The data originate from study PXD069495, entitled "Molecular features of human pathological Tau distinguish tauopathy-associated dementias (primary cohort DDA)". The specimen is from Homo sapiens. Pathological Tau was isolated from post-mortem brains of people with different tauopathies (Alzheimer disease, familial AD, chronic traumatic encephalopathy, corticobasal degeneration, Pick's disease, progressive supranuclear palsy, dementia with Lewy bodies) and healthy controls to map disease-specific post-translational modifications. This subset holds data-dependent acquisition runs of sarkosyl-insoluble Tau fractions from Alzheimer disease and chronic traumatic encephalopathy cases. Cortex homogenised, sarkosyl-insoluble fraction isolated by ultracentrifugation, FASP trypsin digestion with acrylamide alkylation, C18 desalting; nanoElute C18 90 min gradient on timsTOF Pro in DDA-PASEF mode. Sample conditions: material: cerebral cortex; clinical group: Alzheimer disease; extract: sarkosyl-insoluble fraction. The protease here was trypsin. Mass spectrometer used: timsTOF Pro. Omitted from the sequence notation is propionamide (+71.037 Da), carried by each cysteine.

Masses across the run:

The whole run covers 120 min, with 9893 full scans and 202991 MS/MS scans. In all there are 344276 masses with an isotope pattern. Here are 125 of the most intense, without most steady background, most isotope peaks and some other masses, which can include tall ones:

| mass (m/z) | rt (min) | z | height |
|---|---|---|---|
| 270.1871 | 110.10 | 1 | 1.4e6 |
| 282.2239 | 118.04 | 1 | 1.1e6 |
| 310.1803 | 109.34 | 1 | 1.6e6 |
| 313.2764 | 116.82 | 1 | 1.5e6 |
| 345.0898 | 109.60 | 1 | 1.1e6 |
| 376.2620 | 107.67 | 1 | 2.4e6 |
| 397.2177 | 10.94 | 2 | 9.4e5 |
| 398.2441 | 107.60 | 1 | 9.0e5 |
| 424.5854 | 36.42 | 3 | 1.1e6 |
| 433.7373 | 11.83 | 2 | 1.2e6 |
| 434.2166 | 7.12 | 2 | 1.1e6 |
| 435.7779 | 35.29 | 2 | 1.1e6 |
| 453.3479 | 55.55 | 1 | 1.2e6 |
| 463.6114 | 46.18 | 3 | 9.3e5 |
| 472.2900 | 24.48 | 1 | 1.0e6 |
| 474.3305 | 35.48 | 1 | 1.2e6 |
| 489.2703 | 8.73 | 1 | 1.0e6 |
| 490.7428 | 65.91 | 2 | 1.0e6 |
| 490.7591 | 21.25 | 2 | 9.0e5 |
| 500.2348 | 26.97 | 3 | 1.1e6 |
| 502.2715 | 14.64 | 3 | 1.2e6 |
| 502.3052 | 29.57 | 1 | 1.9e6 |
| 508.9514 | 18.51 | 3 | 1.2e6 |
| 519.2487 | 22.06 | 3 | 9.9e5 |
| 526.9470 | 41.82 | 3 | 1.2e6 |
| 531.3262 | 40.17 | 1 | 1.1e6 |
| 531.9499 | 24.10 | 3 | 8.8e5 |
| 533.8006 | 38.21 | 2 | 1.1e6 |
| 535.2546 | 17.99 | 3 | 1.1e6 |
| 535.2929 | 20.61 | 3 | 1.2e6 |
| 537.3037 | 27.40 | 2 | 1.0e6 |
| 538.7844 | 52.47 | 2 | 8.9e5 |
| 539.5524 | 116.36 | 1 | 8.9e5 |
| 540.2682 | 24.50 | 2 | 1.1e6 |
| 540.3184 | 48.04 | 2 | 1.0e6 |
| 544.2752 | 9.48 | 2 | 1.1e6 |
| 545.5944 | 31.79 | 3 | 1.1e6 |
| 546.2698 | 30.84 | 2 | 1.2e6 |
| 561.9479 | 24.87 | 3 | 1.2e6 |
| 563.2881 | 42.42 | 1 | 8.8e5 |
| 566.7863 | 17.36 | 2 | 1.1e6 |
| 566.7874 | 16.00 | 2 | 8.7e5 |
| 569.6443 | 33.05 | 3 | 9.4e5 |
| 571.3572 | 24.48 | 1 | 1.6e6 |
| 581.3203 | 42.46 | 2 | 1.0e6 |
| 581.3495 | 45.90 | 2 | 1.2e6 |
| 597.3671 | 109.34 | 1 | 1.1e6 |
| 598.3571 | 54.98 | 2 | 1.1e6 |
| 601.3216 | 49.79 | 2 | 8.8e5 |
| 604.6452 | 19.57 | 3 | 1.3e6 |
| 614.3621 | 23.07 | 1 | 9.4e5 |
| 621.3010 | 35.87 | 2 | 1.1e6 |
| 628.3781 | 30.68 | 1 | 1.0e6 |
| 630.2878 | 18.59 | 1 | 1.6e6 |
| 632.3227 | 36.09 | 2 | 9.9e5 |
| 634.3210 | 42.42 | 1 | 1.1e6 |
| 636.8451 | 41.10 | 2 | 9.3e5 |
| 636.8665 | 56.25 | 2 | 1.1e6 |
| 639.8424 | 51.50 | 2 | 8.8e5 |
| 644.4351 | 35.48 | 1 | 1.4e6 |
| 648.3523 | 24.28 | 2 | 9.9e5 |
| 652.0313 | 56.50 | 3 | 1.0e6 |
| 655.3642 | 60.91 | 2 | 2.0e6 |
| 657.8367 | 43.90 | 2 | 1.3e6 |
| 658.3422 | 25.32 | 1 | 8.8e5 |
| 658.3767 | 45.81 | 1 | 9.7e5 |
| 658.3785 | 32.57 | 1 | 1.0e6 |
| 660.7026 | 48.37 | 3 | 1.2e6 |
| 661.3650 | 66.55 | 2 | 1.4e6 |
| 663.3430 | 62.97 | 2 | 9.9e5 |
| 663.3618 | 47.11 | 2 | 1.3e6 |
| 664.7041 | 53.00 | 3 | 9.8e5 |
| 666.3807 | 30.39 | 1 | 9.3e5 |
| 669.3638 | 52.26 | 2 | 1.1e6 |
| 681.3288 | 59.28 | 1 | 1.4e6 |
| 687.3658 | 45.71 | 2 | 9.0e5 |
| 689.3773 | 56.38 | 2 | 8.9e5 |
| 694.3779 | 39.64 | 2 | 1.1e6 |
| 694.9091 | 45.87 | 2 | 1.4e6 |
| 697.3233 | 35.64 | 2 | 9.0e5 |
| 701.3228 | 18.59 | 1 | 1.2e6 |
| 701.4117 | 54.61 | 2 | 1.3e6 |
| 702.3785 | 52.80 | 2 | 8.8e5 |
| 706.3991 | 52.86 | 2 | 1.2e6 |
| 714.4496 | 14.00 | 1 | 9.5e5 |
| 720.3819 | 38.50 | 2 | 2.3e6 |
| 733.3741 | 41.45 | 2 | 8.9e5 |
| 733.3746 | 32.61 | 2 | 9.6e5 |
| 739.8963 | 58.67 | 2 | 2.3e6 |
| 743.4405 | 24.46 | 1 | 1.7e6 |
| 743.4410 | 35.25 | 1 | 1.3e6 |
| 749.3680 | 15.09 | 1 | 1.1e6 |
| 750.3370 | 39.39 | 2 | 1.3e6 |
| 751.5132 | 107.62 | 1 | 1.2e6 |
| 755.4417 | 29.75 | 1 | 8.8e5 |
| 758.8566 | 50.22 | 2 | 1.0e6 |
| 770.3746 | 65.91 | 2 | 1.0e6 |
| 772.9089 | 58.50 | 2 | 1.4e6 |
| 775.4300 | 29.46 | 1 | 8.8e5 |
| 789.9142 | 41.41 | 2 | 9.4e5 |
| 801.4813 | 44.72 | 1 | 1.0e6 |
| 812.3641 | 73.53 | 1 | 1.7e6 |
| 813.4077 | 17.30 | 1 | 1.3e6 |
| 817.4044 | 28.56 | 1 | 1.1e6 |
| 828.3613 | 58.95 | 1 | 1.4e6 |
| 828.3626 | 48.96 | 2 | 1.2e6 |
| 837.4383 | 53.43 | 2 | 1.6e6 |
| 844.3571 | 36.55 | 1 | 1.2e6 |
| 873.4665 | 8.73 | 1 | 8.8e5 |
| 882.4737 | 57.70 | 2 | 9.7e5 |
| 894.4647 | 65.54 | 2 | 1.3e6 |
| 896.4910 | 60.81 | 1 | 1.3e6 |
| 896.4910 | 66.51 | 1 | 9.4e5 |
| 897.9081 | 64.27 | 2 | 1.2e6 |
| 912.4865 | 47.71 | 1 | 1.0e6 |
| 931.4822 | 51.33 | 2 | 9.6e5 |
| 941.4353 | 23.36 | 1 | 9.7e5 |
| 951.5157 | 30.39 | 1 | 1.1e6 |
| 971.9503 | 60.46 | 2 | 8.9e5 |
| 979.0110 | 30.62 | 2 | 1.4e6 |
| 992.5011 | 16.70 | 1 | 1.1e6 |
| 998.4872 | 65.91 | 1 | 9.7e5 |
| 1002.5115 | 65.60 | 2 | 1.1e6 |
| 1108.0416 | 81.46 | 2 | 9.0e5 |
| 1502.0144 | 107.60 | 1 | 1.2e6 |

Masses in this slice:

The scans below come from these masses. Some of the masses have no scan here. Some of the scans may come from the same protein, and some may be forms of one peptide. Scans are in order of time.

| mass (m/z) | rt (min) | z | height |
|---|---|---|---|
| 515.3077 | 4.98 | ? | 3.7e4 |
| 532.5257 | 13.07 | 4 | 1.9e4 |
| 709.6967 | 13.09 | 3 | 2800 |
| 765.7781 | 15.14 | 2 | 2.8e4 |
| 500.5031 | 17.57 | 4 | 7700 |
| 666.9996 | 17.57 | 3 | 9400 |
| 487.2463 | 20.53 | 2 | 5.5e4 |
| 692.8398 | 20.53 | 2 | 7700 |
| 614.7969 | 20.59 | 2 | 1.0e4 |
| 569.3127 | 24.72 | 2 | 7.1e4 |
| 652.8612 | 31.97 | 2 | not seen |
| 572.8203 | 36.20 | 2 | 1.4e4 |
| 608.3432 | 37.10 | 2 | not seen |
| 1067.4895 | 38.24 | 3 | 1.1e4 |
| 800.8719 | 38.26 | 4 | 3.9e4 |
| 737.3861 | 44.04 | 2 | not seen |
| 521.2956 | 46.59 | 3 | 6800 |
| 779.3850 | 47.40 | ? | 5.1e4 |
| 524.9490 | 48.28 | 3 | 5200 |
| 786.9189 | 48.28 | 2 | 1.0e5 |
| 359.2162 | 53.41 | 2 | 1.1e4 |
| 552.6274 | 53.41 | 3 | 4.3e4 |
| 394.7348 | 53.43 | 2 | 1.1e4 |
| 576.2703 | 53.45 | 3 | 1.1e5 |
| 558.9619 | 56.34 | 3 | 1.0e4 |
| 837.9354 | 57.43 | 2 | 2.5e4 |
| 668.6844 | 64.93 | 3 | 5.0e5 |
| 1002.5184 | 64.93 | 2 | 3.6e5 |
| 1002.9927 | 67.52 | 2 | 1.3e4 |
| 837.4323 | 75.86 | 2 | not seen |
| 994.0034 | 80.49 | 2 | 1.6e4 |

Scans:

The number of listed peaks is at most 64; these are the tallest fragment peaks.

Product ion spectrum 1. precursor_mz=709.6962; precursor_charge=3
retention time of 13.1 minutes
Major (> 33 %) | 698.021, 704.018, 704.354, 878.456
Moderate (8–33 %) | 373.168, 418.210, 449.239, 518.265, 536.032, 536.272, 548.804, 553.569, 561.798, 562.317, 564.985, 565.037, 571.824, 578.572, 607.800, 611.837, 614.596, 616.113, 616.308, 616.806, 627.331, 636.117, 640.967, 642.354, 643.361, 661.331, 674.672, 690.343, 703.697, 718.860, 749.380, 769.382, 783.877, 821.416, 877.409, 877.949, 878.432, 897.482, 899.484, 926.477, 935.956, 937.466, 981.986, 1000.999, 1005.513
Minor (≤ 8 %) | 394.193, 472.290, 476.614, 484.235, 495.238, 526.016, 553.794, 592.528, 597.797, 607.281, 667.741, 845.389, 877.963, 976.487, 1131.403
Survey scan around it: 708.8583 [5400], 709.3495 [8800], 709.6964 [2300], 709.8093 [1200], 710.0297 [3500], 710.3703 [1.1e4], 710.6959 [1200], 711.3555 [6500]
Possible peptides:
- KEDLRPSAPQQEGEASKEK | very high
Protein: Gamma-synuclein (SNCG, O76070)
Peak assignments: 373.17 (b3+), 449.24 (b8++), 561.80 (b10++), 562.32 (y5+), 607.28 (y11-NH3++), 642.35 (b5+), 690.34 (b12++), 703.70 (parent-H2O+++), 704.02 (parent-NH3+++), 704.35 (parent-NH3+++ isotope), 718.86 (b13++), 821.42 (y15++), 877.41 (y8+), 877.95 (y16++), 897.48 (b8+), 926.48 (b17++), 981.99 (b18-H2O++)

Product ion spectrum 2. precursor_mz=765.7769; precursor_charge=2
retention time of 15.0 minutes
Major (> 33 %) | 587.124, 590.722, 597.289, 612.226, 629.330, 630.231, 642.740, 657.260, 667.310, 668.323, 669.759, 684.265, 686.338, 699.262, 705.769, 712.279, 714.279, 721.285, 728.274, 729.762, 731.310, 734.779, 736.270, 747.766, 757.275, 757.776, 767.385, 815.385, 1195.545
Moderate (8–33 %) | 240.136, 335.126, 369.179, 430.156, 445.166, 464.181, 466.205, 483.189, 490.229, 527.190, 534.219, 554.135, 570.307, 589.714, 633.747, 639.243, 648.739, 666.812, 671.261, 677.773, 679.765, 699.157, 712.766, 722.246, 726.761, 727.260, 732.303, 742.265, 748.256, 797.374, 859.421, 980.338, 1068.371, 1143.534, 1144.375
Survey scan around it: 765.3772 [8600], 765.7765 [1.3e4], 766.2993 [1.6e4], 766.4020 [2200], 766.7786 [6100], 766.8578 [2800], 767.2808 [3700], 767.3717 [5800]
Possible peptides:
- EKEEVAEEAQSGGD with an iron(III) ion in place of three protons (+52.911 Da); the site is not settled | very low
- EKEEVAEEAQSGGD, carrying an iron(III) ion in place of three protons (+52.911 Da) at an undetermined site | very low
The order of two neighbouring residues is in doubt.
Protein: Gamma-synuclein (SNCG, O76070), if the peptide is right
Peak assignments (first sequence): 240.14 (b2-H2O+), 335.13 (y4+), 369.18 (b3-H2O+), 445.17 (y5-H2O+), 534.22 (y6+), 589.71 (b10-H2O++), 597.29 (b5-H2O+), 668.32 (b6-H2O+), 686.34 (b6+), 699.26 (b13++), 757.28 (parent-NH3++), 757.78 (parent-NH3++ isotope), 1068.37 (b9+), 1144.38 (y11+)

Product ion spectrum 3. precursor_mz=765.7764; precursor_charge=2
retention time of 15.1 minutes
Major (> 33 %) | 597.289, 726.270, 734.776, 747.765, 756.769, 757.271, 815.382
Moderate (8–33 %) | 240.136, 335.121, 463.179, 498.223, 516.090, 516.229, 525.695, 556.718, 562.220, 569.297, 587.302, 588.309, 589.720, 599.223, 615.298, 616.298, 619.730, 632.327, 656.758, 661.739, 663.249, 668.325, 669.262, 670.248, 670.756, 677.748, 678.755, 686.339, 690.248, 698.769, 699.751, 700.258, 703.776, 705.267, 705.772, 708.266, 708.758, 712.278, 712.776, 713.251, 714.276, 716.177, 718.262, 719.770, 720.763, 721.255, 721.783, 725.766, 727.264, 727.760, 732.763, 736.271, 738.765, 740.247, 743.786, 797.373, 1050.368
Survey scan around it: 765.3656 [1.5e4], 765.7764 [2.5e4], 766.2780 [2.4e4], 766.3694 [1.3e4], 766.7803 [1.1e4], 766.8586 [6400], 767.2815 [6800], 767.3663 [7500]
Possible peptides: unknown

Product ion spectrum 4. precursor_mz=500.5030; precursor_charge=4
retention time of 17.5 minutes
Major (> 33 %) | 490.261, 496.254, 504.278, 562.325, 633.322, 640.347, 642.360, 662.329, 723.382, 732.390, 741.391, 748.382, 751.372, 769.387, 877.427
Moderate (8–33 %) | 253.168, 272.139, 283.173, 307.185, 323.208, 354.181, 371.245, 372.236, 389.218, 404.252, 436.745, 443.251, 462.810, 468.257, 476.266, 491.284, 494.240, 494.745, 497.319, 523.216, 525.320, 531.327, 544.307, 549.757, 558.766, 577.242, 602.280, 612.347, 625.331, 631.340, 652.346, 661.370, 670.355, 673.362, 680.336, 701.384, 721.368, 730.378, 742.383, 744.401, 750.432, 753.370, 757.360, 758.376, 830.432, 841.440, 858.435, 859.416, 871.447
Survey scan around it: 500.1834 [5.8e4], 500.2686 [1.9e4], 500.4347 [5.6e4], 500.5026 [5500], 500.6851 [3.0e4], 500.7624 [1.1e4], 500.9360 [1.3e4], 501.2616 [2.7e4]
Against scan 1, this peptide measures about 128.08 Da lighter. Recurring here: that scan's y5+ and y8+. Moved by the same mass: that scan's b8+ to 769.39 (b7+ here).
Possible peptides:
- EDLRPSAPQQEGEASKEK | high
Protein: Gamma-synuclein (SNCG, O76070)
Peak assignments: 354.18 (int PQQ), 404.25 (y3+), 491.28 (y4+), 494.24 (y9-H2O++), 494.75 (y9-H2O++ isotope), 496.25 (b4-H2O+), 544.31 (y5-H2O+), 558.77 (y10-NH3++), 562.33 (y5+), 673.36 (y6-H2O+), 680.34 (b6-H2O+), 730.38 (y7-H2O+), 741.39 (a7+), 748.38 (y7+), 751.37 (b7-H2O+), 769.39 (b7+), 859.42 (y8-H2O+), 877.43 (y8+)

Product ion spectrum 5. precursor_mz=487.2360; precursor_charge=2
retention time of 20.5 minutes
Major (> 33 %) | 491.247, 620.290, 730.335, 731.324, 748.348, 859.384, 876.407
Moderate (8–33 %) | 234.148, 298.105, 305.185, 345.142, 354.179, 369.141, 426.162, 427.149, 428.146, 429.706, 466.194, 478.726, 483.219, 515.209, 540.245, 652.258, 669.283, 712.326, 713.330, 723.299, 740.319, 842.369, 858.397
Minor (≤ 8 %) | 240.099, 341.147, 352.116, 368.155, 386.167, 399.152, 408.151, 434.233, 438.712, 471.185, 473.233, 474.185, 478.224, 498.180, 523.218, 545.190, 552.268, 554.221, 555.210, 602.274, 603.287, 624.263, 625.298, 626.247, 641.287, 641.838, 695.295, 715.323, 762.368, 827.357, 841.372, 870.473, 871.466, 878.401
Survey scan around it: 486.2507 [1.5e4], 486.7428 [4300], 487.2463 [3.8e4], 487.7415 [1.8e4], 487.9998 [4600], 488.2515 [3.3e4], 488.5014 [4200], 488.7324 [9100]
Possible peptides:
- PQQEGEASK | very high
Protein: Gamma-synuclein (SNCG, O76070)
Peak assignments: 234.15 (y2+), 305.19 (y3+), 345.14 (int GEAS), 354.18 (b3+), 368.16 (int QQE-H2O), 386.17 (int QQE), 429.71 (y8-H2O++), 434.23 (y4+), 438.71 (y8++), 466.19 (b4-NH3+), 473.23 (y5-H2O+), 478.22 (parent-H2O++), 478.73 (parent-NH3++), 483.22 (b4+), 491.25 (y5+), 523.22 (b5-NH3+), 540.25 (b5+), 602.27 (y6-H2O+), 620.29 (y6+), 641.29 (a6+), 652.26 (b6-NH3+), 669.28 (b6+), 712.33 (a7+), 723.30 (b7-NH3+), 730.34 (y7-H2O+), 731.32 (y7-NH3+), 740.32 (b7+), 748.35 (y7+), 827.36 (b8+), 858.40 (y8-H2O+), 859.38 (y8-NH3+), 876.41 (y8+)

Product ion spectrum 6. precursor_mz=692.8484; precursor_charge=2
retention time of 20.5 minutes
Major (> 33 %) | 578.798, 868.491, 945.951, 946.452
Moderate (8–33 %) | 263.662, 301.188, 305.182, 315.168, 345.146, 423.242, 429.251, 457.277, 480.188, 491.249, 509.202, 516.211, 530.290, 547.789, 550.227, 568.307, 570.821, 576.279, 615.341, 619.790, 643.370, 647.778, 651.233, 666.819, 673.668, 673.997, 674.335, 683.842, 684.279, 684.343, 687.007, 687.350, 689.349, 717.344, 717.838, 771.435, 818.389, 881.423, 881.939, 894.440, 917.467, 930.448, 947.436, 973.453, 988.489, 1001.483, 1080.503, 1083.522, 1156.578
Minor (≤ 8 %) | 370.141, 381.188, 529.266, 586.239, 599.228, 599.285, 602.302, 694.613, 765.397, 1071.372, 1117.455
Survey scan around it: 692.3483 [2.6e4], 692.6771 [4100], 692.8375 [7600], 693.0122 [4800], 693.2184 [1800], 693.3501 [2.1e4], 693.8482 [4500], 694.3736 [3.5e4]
Against scan 5, the neutral mass is about 411.22 Da heavier. The two peak together, so the shorter may have broken off the longer in the ion source. Shared peaks include scan 5's y3+ and y5+. Moved by the same mass: that scan's b3+ to 765.40 (b7+ here), b4+ to 894.44 (b8+ here), b6+ to 1080.50 (b10+ here).
Possible peptides:
- RPSAPQQEGEASK | moderate
Protein: Gamma-synuclein (SNCG, O76070), if the peptide is right
Peak assignments: 305.18 (y3+), 491.25 (y5+), 576.28 (b11++), 619.79 (b12++), 683.84 (parent-H2O++), 684.34 (parent-H2O++ isotope), 765.40 (b7+), 894.44 (b8+), 973.45 (y9+), 1080.50 (b10+)

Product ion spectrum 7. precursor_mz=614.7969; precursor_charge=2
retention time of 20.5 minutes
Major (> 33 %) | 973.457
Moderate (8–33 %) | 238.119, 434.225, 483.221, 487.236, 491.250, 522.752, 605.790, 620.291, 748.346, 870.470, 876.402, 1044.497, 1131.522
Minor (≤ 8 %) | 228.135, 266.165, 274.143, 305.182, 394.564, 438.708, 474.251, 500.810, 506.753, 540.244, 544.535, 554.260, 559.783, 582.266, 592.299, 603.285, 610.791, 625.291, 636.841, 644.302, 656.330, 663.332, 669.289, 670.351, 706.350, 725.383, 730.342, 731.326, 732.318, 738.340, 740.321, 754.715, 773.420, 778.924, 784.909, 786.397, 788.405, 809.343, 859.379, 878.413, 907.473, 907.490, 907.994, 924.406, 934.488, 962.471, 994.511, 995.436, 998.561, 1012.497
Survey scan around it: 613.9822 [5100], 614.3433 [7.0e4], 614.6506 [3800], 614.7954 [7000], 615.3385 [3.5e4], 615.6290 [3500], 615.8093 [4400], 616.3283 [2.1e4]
Relative to scan 5, this peptide measures about 255.12 Da heavier. Shared peaks include that scan's y3+, y4+, y5+, y6+, y7+, y8+ and y8++. Shifted by that mass: that scan's b4+ to 738.34 (b7+ here), b6+ to 924.41 (b9+ here), b7+ to 995.44 (b10+ here).
Possible peptides:
- PSAPQQEGEASK | very high
Protein: Gamma-synuclein (SNCG, O76070)
Peak assignments: 228.14 (a3+), 238.12 (b3-H2O+), 305.18 (y3+), 434.23 (y4+), 438.71 (y8++), 483.22 (int PQQE), 487.24 (y9++), 491.25 (y5+), 522.75 (y10++), 540.24 (int PQQEG), 605.79 (parent-H2O++), 620.29 (y6+), 730.34 (y7-H2O+), 731.33 (y7-NH3+), 738.34 (b7+), 748.35 (y7+), 859.38 (y8-NH3+), 876.40 (y8+), 924.41 (b9+), 973.46 (y9+), 995.44 (b10+), 1044.50 (y10+), 1131.52 (y11+)

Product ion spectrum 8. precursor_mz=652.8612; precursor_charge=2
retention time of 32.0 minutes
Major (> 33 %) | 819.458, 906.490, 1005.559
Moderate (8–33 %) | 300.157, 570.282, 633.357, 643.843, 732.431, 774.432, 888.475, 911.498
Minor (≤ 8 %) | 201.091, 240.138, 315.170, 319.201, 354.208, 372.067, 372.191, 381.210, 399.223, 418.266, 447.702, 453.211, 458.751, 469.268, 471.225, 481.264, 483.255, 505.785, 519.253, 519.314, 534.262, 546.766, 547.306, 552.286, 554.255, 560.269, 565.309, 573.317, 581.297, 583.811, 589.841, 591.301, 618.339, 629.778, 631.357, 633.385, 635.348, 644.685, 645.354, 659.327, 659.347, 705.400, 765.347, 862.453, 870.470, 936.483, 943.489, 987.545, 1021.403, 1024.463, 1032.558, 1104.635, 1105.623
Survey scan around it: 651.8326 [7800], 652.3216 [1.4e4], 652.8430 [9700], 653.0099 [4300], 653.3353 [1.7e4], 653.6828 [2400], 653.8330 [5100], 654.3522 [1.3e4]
Possible peptides:
- EAVVSSVNTVATK | very high
Protein: Gamma-synuclein (SNCG, O76070)
Peak assignments: 201.09 (b2+), 300.16 (b3+), 319.20 (y3+), 381.21 (b4-H2O+), 399.22 (b4+), 418.27 (y4+), 519.31 (y5+), 633.36 (y6+), 643.84 (parent-H2O++), 732.43 (y7+), 819.46 (y8+), 888.48 (y9-H2O+), 906.49 (y9+), 987.55 (y10-H2O+), 1005.56 (y10+), 1104.64 (y11+)

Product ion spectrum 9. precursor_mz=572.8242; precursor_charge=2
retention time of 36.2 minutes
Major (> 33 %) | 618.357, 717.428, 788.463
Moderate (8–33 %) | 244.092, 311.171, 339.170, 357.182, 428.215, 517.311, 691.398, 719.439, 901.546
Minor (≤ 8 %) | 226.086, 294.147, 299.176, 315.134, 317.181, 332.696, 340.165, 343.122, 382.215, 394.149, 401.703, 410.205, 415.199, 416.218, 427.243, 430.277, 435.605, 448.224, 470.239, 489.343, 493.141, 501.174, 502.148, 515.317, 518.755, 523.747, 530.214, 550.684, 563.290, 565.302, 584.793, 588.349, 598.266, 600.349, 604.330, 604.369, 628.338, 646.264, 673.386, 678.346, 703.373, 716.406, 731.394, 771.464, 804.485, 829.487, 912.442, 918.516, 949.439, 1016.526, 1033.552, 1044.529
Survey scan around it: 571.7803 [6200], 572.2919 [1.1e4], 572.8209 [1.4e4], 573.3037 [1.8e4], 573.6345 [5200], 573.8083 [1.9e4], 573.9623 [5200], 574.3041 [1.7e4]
Possible peptides:
- ENIAVTSGVVR | very high
Protein: Gamma-synuclein (SNCG, O76070)
Peak assignments: 226.09 (b2-H2O+), 244.09 (b2+), 339.17 (b3-H2O+), 357.18 (b3+), 410.21 (b4-H2O+), 428.22 (b4+), 430.28 (y4+), 517.31 (y5+), 600.35 (y6-H2O+), 618.36 (y6+), 628.34 (b6+), 717.43 (y7+), 788.46 (y8+), 901.55 (y9+)

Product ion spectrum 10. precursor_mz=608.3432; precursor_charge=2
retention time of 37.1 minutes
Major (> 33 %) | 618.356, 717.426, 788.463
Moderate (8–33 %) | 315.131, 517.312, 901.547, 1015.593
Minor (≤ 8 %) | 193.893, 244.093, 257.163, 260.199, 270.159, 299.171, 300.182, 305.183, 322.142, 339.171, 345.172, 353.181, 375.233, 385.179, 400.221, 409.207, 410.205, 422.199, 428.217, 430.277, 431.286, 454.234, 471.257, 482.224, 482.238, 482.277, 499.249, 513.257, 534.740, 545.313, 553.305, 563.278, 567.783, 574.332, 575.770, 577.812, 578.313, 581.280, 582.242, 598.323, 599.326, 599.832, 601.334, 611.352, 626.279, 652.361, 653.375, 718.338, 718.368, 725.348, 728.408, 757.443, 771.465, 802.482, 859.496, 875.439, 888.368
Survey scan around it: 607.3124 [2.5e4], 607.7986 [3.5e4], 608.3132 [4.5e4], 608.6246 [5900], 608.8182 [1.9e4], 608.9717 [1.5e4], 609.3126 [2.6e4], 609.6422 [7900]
Compared with scan 9, the neutral mass is about 71.04 Da heavier. Shared peaks include scan 9's y4+, y5+, y6+, y7+, y8+ and y9+. Shifted by that mass: scan 9's b2+ to 315.13 (b3+ here), b3+ to 428.22 (b4+ here), b4+ to 499.25 (b5+ here).
Possible peptides:
- AENIAVTSGVVR | very high
Protein: Gamma-synuclein (SNCG, O76070)
Peak assignments: 244.09 (int EN), 257.16 (y2-NH3+), 299.17 (int NIA), 315.13 (b3+), 400.22 (a4+), 410.21 (b4-H2O+), 428.22 (b4+), 430.28 (y4+), 471.26 (a5+), 482.22 (b5-NH3+), 499.25 (b5+), 517.31 (y5+), 598.32 (b6+), 599.33 (parent-H2O++), 599.83 (parent-NH3++), 601.33 (y6-NH3+), 618.36 (y6+), 717.43 (y7+), 788.46 (y8+), 901.55 (y9+), 1015.59 (y10+)

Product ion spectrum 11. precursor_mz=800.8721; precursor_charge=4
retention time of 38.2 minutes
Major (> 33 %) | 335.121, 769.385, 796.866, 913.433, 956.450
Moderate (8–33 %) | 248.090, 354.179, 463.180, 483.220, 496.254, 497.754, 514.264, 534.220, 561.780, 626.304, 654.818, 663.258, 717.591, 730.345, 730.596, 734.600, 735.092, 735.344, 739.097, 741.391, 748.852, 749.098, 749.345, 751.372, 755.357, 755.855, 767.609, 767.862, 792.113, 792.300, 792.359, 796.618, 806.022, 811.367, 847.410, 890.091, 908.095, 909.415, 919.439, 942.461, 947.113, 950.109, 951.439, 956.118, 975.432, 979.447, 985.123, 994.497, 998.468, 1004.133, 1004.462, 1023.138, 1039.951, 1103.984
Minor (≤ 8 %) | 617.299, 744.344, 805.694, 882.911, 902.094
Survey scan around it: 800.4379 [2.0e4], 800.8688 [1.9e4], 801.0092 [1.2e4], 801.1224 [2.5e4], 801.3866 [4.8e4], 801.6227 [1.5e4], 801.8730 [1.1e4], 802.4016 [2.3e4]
Possible peptides:
- EDLRPSAPQQEGEASKEKEEVAEEAQSGGD | high
Protein: Gamma-synuclein (SNCG, O76070)
Peak assignments: 248.09 (y3+), 335.12 (y4+), 354.18 (int PQQ), 463.18 (y5+), 483.22 (int PQQE), 496.25 (b4-H2O+), 497.75 (b9++), 514.26 (b4+), 534.22 (y6+), 561.78 (b10++), 617.30 (b11-H2O++), 626.30 (b11++), 654.82 (b12++), 663.26 (y7+), 741.39 (a7+), 751.37 (b7-H2O+), 769.39 (b7+), 792.30 (y8+), 796.62 (parent-NH3++++), 796.87 (parent-NH3++++ isotope), 811.37 (y23+++), 913.43 (b25+++), 956.12 (b26+++), 956.45 (b26+++ isotope), 975.43 (y19++), 985.12 (b27+++), 994.50 (b9+), 1004.13 (b28+++), 1004.46 (b28+++ isotope), 1023.14 (b29+++), 1039.95 (y20++), 1103.98 (y21++)

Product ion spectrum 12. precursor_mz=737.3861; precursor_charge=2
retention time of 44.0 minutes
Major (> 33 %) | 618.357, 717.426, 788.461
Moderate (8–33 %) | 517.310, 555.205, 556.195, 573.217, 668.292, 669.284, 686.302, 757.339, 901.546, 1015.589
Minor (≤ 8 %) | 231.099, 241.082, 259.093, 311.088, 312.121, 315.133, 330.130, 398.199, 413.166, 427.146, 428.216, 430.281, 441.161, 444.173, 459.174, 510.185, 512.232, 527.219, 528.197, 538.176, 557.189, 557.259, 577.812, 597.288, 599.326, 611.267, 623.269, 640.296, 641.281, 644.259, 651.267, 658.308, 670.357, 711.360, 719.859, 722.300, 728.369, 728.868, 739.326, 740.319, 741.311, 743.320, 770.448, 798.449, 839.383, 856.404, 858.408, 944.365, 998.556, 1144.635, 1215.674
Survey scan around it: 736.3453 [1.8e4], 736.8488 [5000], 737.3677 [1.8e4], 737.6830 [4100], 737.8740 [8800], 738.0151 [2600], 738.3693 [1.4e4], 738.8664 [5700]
Compared with scan 10, the neutral mass is about 258.09 Da heavier. The peaks in common include scan 10's y4+, y5+, y6+, y7+, y8+, y9+ and y10+. Moved by the same mass: scan 10's b3+ to 573.22 (b5+ here), b4+ to 686.30 (b6+ here), b5+ to 757.34 (b7+ here), b6+ to 856.40 (b8+ here).
Possible peptides:
- EEAENIAVTSGVVR | very high
Protein: Gamma-synuclein (SNCG, O76070)
Peak assignments: 231.10 (a2+), 241.08 (b2-H2O+), 259.09 (b2+), 312.12 (b3-H2O+), 315.13 (int AEN), 330.13 (b3+), 428.22 (int AENI), 430.28 (y4+), 441.16 (b4-H2O+), 444.17 (int EAEN), 459.17 (b4+), 517.31 (y5+), 555.21 (b5-H2O+), 556.20 (b5-NH3+), 573.22 (b5+), 618.36 (y6+), 658.31 (a6+), 668.29 (b6-H2O+), 686.30 (b6+), 717.43 (y7+), 728.37 (parent-H2O++), 728.87 (parent-NH3++), 739.33 (b7-H2O+), 740.32 (b7-NH3+), 757.34 (b7+), 770.45 (y8-H2O+), 788.46 (y8+), 839.38 (b8-NH3+), 856.40 (b8+), 901.55 (y9+), 998.56 (y10-NH3+), 1015.59 (y10+), 1144.64 (y11+), 1215.67 (y12+)

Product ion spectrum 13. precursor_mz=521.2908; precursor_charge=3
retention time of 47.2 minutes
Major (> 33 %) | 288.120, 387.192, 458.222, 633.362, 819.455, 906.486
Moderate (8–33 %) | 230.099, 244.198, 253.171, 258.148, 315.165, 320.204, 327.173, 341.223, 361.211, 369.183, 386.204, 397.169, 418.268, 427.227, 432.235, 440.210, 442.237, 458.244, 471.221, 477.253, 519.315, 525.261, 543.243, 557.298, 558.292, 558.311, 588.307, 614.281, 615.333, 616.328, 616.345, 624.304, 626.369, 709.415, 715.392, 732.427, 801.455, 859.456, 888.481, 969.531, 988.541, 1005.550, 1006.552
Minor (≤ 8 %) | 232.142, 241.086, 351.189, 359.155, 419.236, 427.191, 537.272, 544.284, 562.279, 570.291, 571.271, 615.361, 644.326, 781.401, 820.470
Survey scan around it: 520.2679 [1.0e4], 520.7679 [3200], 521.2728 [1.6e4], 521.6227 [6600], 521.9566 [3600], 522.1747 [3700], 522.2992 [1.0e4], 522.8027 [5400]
Compared with scan 8, the neutral mass is about 257.14 Da heavier. Shared peaks include scan 8's y4+, y5+, y6+, y7+, y8+, y9+ and y10+. Shifted by that mass: that scan's b2+ to 458.22 (b5+ here), b3+ to 557.30 (b6+ here).
Possible peptides:
- AVSEAVVSSVNTVATK | very high
Protein: Gamma-synuclein (SNCG, O76070)
Peak assignments: 258.15 (b3+), 288.12 (int SEA), 315.17 (int VNT), 369.18 (b4-H2O+), 386.20 (int NTVA), 387.19 (b4+), 418.27 (y4+), 440.21 (b5-H2O+), 458.22 (b5+), 519.32 (y5+), 557.30 (b6+), 616.33 (y6-NH3+), 633.36 (y6+), 715.39 (y7-NH3+), 732.43 (y7+), 801.46 (y8-H2O+), 819.46 (y8+), 888.48 (y9-H2O+), 906.49 (y9+), 988.54 (y10-NH3+), 1005.55 (y10+)

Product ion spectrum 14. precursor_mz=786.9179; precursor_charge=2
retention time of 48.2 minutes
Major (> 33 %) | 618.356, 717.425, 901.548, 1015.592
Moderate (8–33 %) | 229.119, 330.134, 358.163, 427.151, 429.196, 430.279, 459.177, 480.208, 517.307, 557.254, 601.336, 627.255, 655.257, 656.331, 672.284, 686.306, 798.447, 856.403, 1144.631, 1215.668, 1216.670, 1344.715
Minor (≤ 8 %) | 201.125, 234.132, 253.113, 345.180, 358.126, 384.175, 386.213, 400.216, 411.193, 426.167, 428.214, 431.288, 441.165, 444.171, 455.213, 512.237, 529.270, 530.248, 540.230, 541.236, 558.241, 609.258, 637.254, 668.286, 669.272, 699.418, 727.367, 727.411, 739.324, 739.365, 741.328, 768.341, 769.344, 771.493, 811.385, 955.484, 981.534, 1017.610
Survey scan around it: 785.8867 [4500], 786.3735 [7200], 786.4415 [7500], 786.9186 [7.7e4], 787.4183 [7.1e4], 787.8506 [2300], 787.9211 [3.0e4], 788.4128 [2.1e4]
Against scan 12, this peptide measures about 99.06 Da heavier. The peaks in common include scan 12's y4+, y5+, y6+, y7+, y9+, y10+, y11+ and y12+. Shifted by that mass: scan 12's b2+ to 358.16 (b3+ here), b3+ to 429.20 (b4+ here), b4+ to 558.24 (b5+ here), b5+ to 672.28 (b6+ here), b7+ to 856.40 (b8+ here).
Possible peptides:
- VEEAENIAVTSGVVR | very high
Protein: Gamma-synuclein (SNCG, O76070)
Peak assignments: 201.13 (a2+), 229.12 (b2+), 345.18 (int VTSG), 358.16 (b3+), 411.19 (b4-H2O+), 428.21 (int AENI), 429.20 (b4+), 430.28 (y4+), 444.17 (int EAEN), 517.31 (y5+), 530.25 (a5+), 540.23 (b5-H2O+), 558.24 (b5+), 601.34 (y6-NH3+), 618.36 (y6+), 655.26 (b6-NH3+), 672.28 (b6+), 699.42 (y7-H2O+), 717.43 (y7+), 768.34 (b7-NH3+), 856.40 (b8+), 901.55 (y9+), 955.48 (b9+), 1015.59 (y10+), 1144.63 (y11+), 1215.67 (y12+), 1216.67 (y12+ isotope), 1344.72 (y13+)

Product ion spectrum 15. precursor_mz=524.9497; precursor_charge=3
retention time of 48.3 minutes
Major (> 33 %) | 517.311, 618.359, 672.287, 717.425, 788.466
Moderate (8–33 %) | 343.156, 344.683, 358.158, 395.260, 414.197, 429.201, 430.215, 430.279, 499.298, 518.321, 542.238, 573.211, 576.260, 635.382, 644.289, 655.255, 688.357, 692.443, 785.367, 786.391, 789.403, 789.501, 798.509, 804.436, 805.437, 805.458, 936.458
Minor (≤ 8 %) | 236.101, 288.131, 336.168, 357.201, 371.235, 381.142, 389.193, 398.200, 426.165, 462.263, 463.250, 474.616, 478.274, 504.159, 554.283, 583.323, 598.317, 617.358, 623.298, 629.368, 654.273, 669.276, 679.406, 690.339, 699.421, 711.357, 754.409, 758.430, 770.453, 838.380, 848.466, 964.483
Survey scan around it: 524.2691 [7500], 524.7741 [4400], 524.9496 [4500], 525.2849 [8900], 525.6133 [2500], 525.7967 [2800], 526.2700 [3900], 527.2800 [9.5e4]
The same neutral mass as scan 14, in a different charge state and at about the same time. Recurring here: scan 14's b3+, b4+, b6+, y4+, y5+, y6+ and y7+.
Possible peptides:
- VEEAENIAVTSGVVR | very high
Protein: Gamma-synuclein (SNCG, O76070)
Peak assignments: 358.16 (b3+), 429.20 (b4+), 430.28 (y4+), 499.30 (y5-H2O+), 517.31 (y5+), 618.36 (y6+), 644.29 (a6+), 654.27 (b6-H2O+), 655.26 (b6-NH3+), 672.29 (b6+), 699.42 (y7-H2O+), 717.43 (y7+), 770.45 (y8-H2O+), 785.37 (b7+), 788.47 (y8+)

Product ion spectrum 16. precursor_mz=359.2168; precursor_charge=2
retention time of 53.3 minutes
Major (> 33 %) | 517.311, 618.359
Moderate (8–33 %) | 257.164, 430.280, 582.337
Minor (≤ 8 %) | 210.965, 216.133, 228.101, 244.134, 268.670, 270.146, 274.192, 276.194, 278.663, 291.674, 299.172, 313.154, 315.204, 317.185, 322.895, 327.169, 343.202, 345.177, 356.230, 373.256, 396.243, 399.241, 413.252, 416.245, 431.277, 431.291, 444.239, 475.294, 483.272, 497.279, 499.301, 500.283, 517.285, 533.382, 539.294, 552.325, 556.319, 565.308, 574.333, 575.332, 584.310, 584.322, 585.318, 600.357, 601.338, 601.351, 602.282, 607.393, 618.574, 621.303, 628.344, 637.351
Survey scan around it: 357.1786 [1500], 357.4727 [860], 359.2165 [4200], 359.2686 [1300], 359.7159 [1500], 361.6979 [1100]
Against scan 9, the neutral mass is about 427.21 Da lighter. The peaks in common include that scan's y4+, y5+ and y6+.
Possible peptides:
- VTSGVVR | very high
Protein: Gamma-synuclein (SNCG, O76070)
Peak assignments: 257.16 (y2-NH3+), 270.15 (b3-H2O+), 274.19 (y2+), 317.19 (a4+), 327.17 (b4-H2O+), 345.18 (b4+), 356.23 (y3-NH3+), 373.26 (y3+), 413.25 (y4-NH3+), 430.28 (y4+), 444.24 (b5+), 499.30 (y5-H2O+), 500.28 (y5-NH3+), 517.31 (y5+), 600.36 (y6-H2O+), 601.34 (y6-NH3+), 618.36 (y6+)

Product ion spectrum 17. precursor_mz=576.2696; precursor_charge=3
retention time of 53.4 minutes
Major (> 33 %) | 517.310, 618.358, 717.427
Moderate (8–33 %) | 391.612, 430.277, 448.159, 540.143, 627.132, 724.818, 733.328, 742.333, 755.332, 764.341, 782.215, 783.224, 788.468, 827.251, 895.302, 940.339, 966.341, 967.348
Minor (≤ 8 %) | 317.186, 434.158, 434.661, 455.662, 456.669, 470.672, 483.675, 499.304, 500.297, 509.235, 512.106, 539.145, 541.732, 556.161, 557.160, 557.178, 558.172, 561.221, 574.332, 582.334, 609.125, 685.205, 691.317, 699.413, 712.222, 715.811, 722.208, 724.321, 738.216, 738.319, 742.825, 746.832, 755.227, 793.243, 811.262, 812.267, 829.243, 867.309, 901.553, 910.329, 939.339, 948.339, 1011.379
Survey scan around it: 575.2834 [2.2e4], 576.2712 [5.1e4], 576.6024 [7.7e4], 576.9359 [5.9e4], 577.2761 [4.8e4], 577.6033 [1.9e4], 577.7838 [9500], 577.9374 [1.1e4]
Possible peptides:
- TVEEAENIAVTSGVVR with an iron(III) ion in place of three protons (+52.911 Da); the site is not settled | low
Protein: Gamma-synuclein (SNCG, O76070), if the peptide is right
Peak assignments: 430.28 (y4+), 499.30 (y5-H2O+), 517.31 (y5+), 618.36 (y6+), 699.41 (y7-H2O+), 717.43 (y7+), 755.33 (y14-NH3++), 788.47 (y8+), 901.55 (y9+), 939.34 (b8+)

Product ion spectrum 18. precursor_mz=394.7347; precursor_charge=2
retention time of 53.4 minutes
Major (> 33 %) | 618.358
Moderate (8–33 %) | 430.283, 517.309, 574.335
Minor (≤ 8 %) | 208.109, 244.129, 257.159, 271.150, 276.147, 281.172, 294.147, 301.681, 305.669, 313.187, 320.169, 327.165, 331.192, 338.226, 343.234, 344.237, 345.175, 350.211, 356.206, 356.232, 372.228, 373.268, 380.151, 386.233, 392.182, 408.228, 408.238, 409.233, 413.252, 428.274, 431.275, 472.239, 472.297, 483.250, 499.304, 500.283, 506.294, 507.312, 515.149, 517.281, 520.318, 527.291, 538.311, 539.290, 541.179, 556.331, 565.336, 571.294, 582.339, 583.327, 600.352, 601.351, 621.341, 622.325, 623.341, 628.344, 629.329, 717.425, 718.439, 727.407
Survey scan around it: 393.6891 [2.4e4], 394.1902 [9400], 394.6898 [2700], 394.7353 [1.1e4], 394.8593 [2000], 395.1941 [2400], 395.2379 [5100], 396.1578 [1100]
Compared with scan 16, the neutral mass is about 71.04 Da heavier. The two peak together, so the shorter may have broken off the longer in the ion source. The peaks in common include that scan's y4+, y5+ and y6+.
Possible peptides:
- AVTSGVVR | very high
Protein: Gamma-synuclein (SNCG, O76070)
Peak assignments: 244.13 (int SGV), 257.16 (y2-NH3+), 345.18 (int VTSG), 350.21 (y7-H2O++), 356.23 (y3-NH3+), 413.25 (y4-NH3+), 430.28 (y4+), 499.30 (y5-H2O+), 500.28 (y5-NH3+), 517.31 (y5+), 600.35 (y6-H2O+), 618.36 (y6+), 717.43 (y7+)

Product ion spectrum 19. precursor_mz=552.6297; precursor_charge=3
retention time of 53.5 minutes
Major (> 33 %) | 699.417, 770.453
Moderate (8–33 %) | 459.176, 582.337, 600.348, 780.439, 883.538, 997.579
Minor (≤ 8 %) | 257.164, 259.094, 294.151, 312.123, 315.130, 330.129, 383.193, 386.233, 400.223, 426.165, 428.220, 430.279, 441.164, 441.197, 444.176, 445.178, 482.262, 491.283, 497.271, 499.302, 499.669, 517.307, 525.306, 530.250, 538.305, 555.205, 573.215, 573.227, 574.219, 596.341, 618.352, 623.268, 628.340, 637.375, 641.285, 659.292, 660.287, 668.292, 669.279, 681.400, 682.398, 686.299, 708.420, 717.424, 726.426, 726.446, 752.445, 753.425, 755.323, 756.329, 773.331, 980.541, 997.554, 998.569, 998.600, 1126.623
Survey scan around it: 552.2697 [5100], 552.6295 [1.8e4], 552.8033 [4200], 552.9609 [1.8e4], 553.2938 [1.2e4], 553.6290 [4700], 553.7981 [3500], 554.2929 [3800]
Possible peptides: not identified

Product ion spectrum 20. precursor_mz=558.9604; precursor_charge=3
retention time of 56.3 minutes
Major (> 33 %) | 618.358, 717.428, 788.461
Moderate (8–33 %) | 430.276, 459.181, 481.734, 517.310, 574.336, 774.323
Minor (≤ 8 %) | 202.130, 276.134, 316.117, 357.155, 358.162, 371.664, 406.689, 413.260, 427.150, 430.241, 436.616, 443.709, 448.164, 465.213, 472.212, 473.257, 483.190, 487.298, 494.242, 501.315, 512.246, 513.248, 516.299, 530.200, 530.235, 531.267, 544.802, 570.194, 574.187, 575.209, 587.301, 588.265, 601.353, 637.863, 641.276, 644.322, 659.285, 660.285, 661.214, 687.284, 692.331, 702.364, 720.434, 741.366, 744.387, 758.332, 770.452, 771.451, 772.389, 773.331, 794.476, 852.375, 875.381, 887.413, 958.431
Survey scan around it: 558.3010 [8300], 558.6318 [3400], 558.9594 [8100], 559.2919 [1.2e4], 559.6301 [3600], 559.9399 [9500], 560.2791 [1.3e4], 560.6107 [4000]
Compared with scan 15, the neutral mass is about 102.03 Da heavier. Shared peaks include that scan's y4+, y5+, y6+, y7+ and y8+. Moved by the same mass: scan 15's b6+ to 774.32 (b7+ here), b7+ to 887.41 (b8+ here).
Possible peptides:
- TVEEAEN[Deamidated]IAVTSGVVR | moderate
- TVEEAENIAVTSGVVR selected as M+1 | very low
The extra dalton could be deamidation or an isotope peak.
Protein: Gamma-synuclein (SNCG, O76070)
Peak assignments (first sequence): 316.12 (int AEN[Deamidated]), 358.16 (int VEE), 430.28 (y4+), 517.31 (y5+), 618.36 (y6+), 641.28 (b6-H2O+), 659.29 (b6+), 717.43 (y7+), 770.45 (y8-H2O+), 771.45 (y8-NH3+), 774.32 (b7+), 788.46 (y8+), 887.41 (b8+), 958.43 (b9+)

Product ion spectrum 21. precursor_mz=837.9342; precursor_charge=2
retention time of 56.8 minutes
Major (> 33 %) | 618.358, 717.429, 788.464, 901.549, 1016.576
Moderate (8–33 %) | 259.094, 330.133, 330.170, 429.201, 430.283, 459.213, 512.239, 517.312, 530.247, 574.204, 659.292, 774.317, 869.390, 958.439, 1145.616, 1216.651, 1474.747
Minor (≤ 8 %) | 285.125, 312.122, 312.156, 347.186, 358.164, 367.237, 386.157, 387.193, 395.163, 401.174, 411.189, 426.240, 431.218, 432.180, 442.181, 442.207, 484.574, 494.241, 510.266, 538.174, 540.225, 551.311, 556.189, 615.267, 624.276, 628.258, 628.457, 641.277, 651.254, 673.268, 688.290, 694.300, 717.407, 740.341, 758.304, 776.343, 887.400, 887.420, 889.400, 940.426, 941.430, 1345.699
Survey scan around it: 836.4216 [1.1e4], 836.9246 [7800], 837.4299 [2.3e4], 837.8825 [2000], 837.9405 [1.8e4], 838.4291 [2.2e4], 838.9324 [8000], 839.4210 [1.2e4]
Relative to scan 15, this peptide measures about 102.03 Da heavier. The peaks in common include scan 15's y4+, y5+, y6+, y7+ and y8+. Shifted by that mass: that scan's b6+ to 774.32 (b7+ here), b7+ to 887.40 (b8+ here).
Possible peptides:
- TVEEAEN[Deamidated]IAVTSGVVR | very high
Protein: Gamma-synuclein (SNCG, O76070)
Peak assignments: 259.09 (int EE), 312.12 (int EEA-H2O), 312.16 (b3-H2O+), 330.13 (int EEA), 330.17 (b3+), 358.16 (int VEE), 429.20 (int VEEA), 430.28 (y4+), 431.22 (a4+), 459.21 (b4+), 512.24 (b5-H2O+), 517.31 (y5+), 530.25 (b5+), 618.36 (y6+), 641.28 (b6-H2O+), 659.29 (b6+), 717.43 (y7+), 774.32 (b7+), 788.46 (y8+), 869.39 (b8-H2O+), 887.40 (b8+), 901.55 (y9+), 940.43 (b9-H2O+), 958.44 (b9+), 1016.58 (y10+), 1145.62 (y11+), 1216.65 (y12+), 1345.70 (y13+), 1474.75 (y14+)

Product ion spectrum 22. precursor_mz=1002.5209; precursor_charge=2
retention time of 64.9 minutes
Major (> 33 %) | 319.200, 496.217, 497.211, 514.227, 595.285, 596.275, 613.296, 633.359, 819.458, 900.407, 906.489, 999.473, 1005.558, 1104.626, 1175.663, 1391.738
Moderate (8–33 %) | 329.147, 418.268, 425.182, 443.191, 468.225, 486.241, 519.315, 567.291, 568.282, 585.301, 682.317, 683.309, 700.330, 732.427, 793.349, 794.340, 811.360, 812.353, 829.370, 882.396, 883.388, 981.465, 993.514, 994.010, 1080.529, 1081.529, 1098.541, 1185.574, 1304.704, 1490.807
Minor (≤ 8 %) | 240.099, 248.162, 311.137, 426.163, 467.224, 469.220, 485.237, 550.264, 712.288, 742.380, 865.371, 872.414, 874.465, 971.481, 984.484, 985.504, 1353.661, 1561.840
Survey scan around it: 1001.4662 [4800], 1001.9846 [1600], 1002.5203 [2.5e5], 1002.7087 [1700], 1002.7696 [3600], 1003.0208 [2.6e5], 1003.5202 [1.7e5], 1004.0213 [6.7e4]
Compared with scan 13, the neutral mass is about 442.18 Da heavier. Recurring here: scan 13's y4+, y5+, y6+, y7+, y8+, y9+ and y10+. Shifted by that mass: scan 13's b3+ to 700.33 (b7+ here), b4+ to 829.37 (b8+ here), b5+ to 900.41 (b9+ here), b6+ to 999.47 (b10+ here).
Possible peptides:
- EQANAVSEAVVSSVNTVATK | high
- QEANAVSEAVVSSVNTVATK | very low
The order of two neighbouring residues is in doubt.
Protein: Gamma-synuclein (SNCG, O76070)
Peak assignments (first sequence): 240.10 (b2-H2O+), 248.16 (y2+), 311.14 (b3-H2O+), 319.20 (y3+), 329.15 (b3+), 418.27 (y4+), 425.18 (b4-H2O+), 426.16 (b4-NH3+), 443.19 (b4+), 496.22 (b5-H2O+), 514.23 (b5+), 519.32 (y5+), 585.30 (a6+), 595.29 (b6-H2O+), 596.28 (b6-NH3+), 613.30 (b6+), 633.36 (y6+), 682.32 (b7-H2O+), 683.31 (b7-NH3+), 700.33 (b7+), 732.43 (y7+), 811.36 (b8-H2O+), 812.35 (b8-NH3+), 819.46 (y8+), 829.37 (b8+), 872.41 (a9+), 882.40 (b9-H2O+), 883.39 (b9-NH3+), 900.41 (b9+), 906.49 (y9+), 971.48 (a10+), 981.47 (b10-H2O+), 993.51 (parent-H2O++), 994.01 (parent-NH3++), 999.47 (b10+), 1005.56 (y10+), 1080.53 (b11-H2O+), 1081.53 (b11-NH3+), 1098.54 (b11+), 1104.63 (y11+), 1175.66 (y12+), 1185.57 (b12+), 1304.70 (y13+), 1353.66 (b14-H2O+), 1391.74 (y14+), 1490.81 (y15+), 1561.84 (y16+)

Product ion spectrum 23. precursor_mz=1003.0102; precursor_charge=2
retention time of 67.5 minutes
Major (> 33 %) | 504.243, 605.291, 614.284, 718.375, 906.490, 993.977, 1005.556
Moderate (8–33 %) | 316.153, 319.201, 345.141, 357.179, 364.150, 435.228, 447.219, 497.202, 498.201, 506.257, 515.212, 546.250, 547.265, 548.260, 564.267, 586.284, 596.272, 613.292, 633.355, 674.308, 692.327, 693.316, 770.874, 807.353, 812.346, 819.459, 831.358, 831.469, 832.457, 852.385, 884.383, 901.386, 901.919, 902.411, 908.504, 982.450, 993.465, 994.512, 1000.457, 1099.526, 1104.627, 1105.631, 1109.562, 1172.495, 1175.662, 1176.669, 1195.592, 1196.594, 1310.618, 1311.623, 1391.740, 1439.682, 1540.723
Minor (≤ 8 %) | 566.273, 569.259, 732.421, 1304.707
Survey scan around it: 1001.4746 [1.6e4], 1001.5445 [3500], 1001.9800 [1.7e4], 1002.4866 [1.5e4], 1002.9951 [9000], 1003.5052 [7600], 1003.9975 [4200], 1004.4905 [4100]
Relative to scan 22, this peptide measures about 0.98 Da heavier. Shared peaks include scan 22's y7+, y8+, y9+, y10+, y11+, y12+, y13+ and y14+. Shifted by that mass: scan 22's b5+ to 515.21, b6+ to 614.28, b9+ to 901.39, b10+ to 1000.46, b11+ to 1099.53.
Possible peptides:
- EQAN[Deamidated]AVSEAVVSSVNTVATK | moderate
- EQ[Deamidated]ANAVSEAVVSSVNTVATK | very low
These differ only in where the modification sits.
Protein: Gamma-synuclein (SNCG, O76070)
Peak assignments (first sequence): 316.15 (int VSE), 319.20 (y3+), 357.18 (int AN[Deamidated]AV), 497.20 (b5-H2O+), 515.21 (b5+), 586.28 (a6+), 596.27 (b6-H2O+), 614.28 (b6+), 633.36 (y6+), 732.42 (y7+), 812.35 (b8-H2O+), 819.46 (y8+), 901.39 (b9+), 906.49 (y9+), 982.45 (b10-H2O+), 1000.46 (b10+), 1005.56 (y10+), 1099.53 (b11+), 1104.63 (y11+), 1105.63 (y11+ isotope), 1175.66 (y12+), 1176.67 (y12+ isotope), 1304.71 (y13+), 1391.74 (y14+)

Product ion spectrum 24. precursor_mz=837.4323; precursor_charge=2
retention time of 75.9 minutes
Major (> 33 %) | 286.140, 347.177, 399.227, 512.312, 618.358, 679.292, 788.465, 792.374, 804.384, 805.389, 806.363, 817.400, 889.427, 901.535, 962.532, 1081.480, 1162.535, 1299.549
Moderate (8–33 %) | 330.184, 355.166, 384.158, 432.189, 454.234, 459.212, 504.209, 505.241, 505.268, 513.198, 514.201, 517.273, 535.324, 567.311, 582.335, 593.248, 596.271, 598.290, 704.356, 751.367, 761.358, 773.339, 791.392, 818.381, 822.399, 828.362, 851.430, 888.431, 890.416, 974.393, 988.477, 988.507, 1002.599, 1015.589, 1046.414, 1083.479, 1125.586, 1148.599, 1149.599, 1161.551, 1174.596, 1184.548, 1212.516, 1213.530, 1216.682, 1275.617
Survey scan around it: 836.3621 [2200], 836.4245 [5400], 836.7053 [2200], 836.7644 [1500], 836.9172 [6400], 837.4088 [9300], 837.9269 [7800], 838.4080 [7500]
Possible peptides:
- VDAILCVAGGWAGGNAK selected as M+1 | high
Protein: Dihydropteridine reductase (QDPR, P09417)
Peak assignments: 286.14 (b3+), 399.23 (b4+), 512.31 (b5+), 517.27 (y6+), 817.40 (y9+), 888.43 (y10+), 889.43 (y10+ isotope), 1161.55 (y12+)
Probably co-isolated: GM[Oxidation]GLSMGTMICGWDK, charge 2, m/z 837.36; its peaks: 505.24 (y4+), 593.25 (b6+), 679.29 (y5+), 792.37 (y6+), 1081.48 (y9+), 1299.55 (y11+)

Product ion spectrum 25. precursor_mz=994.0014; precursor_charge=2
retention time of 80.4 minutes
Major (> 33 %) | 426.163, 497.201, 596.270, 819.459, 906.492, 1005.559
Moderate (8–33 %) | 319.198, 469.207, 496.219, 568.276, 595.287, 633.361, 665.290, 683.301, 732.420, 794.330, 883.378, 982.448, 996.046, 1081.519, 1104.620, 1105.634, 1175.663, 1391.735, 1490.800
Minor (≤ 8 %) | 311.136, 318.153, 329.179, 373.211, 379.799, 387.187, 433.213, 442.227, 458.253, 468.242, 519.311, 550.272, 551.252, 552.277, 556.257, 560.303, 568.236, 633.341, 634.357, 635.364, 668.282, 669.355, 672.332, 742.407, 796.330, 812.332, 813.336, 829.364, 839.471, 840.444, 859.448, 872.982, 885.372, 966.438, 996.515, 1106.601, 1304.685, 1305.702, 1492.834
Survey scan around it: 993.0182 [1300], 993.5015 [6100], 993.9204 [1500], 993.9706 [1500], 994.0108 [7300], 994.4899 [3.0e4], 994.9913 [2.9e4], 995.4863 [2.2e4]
Compared with scan 22, the neutral mass is about 17.04 Da lighter. The peaks in common include scan 22's y8+, y9+, y10+, y11+, y12+, y13+, y14+ and y15+. Moved by the same mass: scan 22's b4+ to 426.16, b6+ to 596.27, b7+ to 683.30, b8+ to 812.33, b9+ to 883.38.
Possible peptides:
- EQAN[Ammonia-loss]AVSEAVVSSVNTVATK | moderate
- EQ[Ammonia-loss]ANAVSEAVVSSVNTVATK | very low
These differ only in where the modification sits.
Protein: Gamma-synuclein (SNCG, O76070), if the peptide is right
Peak assignments (first sequence): 311.14 (b3-H2O+), 319.20 (y3+), 373.21 (int VVSS), 387.19 (int AVSE), 426.16 (b4+), 469.21 (a5+), 497.20 (b5+), 519.31 (y5+), 568.28 (a6+), 596.27 (b6+), 633.36 (y6+), 665.29 (b7-H2O+), 683.30 (b7+), 732.42 (y7+), 794.33 (b8-H2O+), 812.33 (b8+), 819.46 (y8+), 883.38 (b9+), 906.49 (y9+), 982.45 (b10+), 1005.56 (y10+), 1081.52 (b11+), 1104.62 (y11+), 1175.66 (y12+), 1304.69 (y13+), 1391.74 (y14+), 1490.80 (y15+)

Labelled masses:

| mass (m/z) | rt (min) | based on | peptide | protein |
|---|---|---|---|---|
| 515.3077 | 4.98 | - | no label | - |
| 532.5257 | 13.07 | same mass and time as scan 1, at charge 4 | KEDLRPSAPQQEGEASKEK | SNCG |
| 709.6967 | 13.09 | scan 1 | KEDLRPSAPQQEGEASKEK | SNCG |
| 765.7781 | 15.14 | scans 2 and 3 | EKEEVAEEAQSGGD with an iron(III) ion in place of three protons (+52.911 Da); the site is not settled (only a guess) | SNCG, if the peptide is right |
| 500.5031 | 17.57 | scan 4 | EDLRPSAPQQEGEASKEK | SNCG |
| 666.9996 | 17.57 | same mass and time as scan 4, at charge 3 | EDLRPSAPQQEGEASKEK | SNCG |
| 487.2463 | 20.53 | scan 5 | PQQEGEASK | SNCG |
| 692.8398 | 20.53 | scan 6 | RPSAPQQEGEASK (uncertain) | SNCG, if the peptide is right |
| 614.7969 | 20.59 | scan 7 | PSAPQQEGEASK | SNCG |
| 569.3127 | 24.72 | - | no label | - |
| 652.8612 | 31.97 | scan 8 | EAVVSSVNTVATK | SNCG |
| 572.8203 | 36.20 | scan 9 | ENIAVTSGVVR | SNCG |
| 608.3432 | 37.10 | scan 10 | AENIAVTSGVVR | SNCG |
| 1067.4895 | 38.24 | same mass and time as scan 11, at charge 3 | EDLRPSAPQQEGEASKEKEEVAEEAQSGGD | SNCG |
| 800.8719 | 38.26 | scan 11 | EDLRPSAPQQEGEASKEKEEVAEEAQSGGD | SNCG |
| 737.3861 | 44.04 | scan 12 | EEAENIAVTSGVVR | SNCG |
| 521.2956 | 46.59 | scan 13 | AVSEAVVSSVNTVATK | SNCG |
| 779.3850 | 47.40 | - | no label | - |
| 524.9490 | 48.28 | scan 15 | VEEAENIAVTSGVVR | SNCG |
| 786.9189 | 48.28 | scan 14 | VEEAENIAVTSGVVR | SNCG |
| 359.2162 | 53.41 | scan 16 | VTSGVVR | SNCG |
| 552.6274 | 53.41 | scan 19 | no label | - |
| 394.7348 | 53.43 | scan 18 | AVTSGVVR | SNCG |
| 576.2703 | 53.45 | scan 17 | TVEEAENIAVTSGVVR + an iron(III) ion in place of three protons (+52.911 Da) (site open) (only a guess) | SNCG, if the peptide is right |
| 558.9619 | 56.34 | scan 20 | TVEEAEN[Deamidated]IAVTSGVVR (uncertain) | SNCG |
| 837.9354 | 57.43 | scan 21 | TVEEAEN[Deamidated]IAVTSGVVR | SNCG |
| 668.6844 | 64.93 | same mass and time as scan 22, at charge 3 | EQANAVSEAVVSSVNTVATK | SNCG |
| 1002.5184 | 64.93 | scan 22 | EQANAVSEAVVSSVNTVATK | SNCG |
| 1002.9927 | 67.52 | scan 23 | EQAN[Deamidated]AVSEAVVSSVNTVATK (site uncertain) | SNCG |
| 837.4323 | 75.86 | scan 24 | VDAILCVAGGWAGGNAK selected as M+1 | QDPR |
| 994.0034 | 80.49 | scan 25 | EQAN[Ammonia-loss]AVSEAVVSSVNTVATK (uncertain) | SNCG, if the peptide is right |

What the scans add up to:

- Scans 1, 4, 5, 7, 8, 9, 10, 11, 12, 13, 14, 15, 16, 18, 20, 21, 22 and 23: 15 peptides of Gamma-synuclein (SNCG, O76070). These scans cover residues 61-127 of its 127 residues. Scans 2, 6, 17 and 25 may belong here too.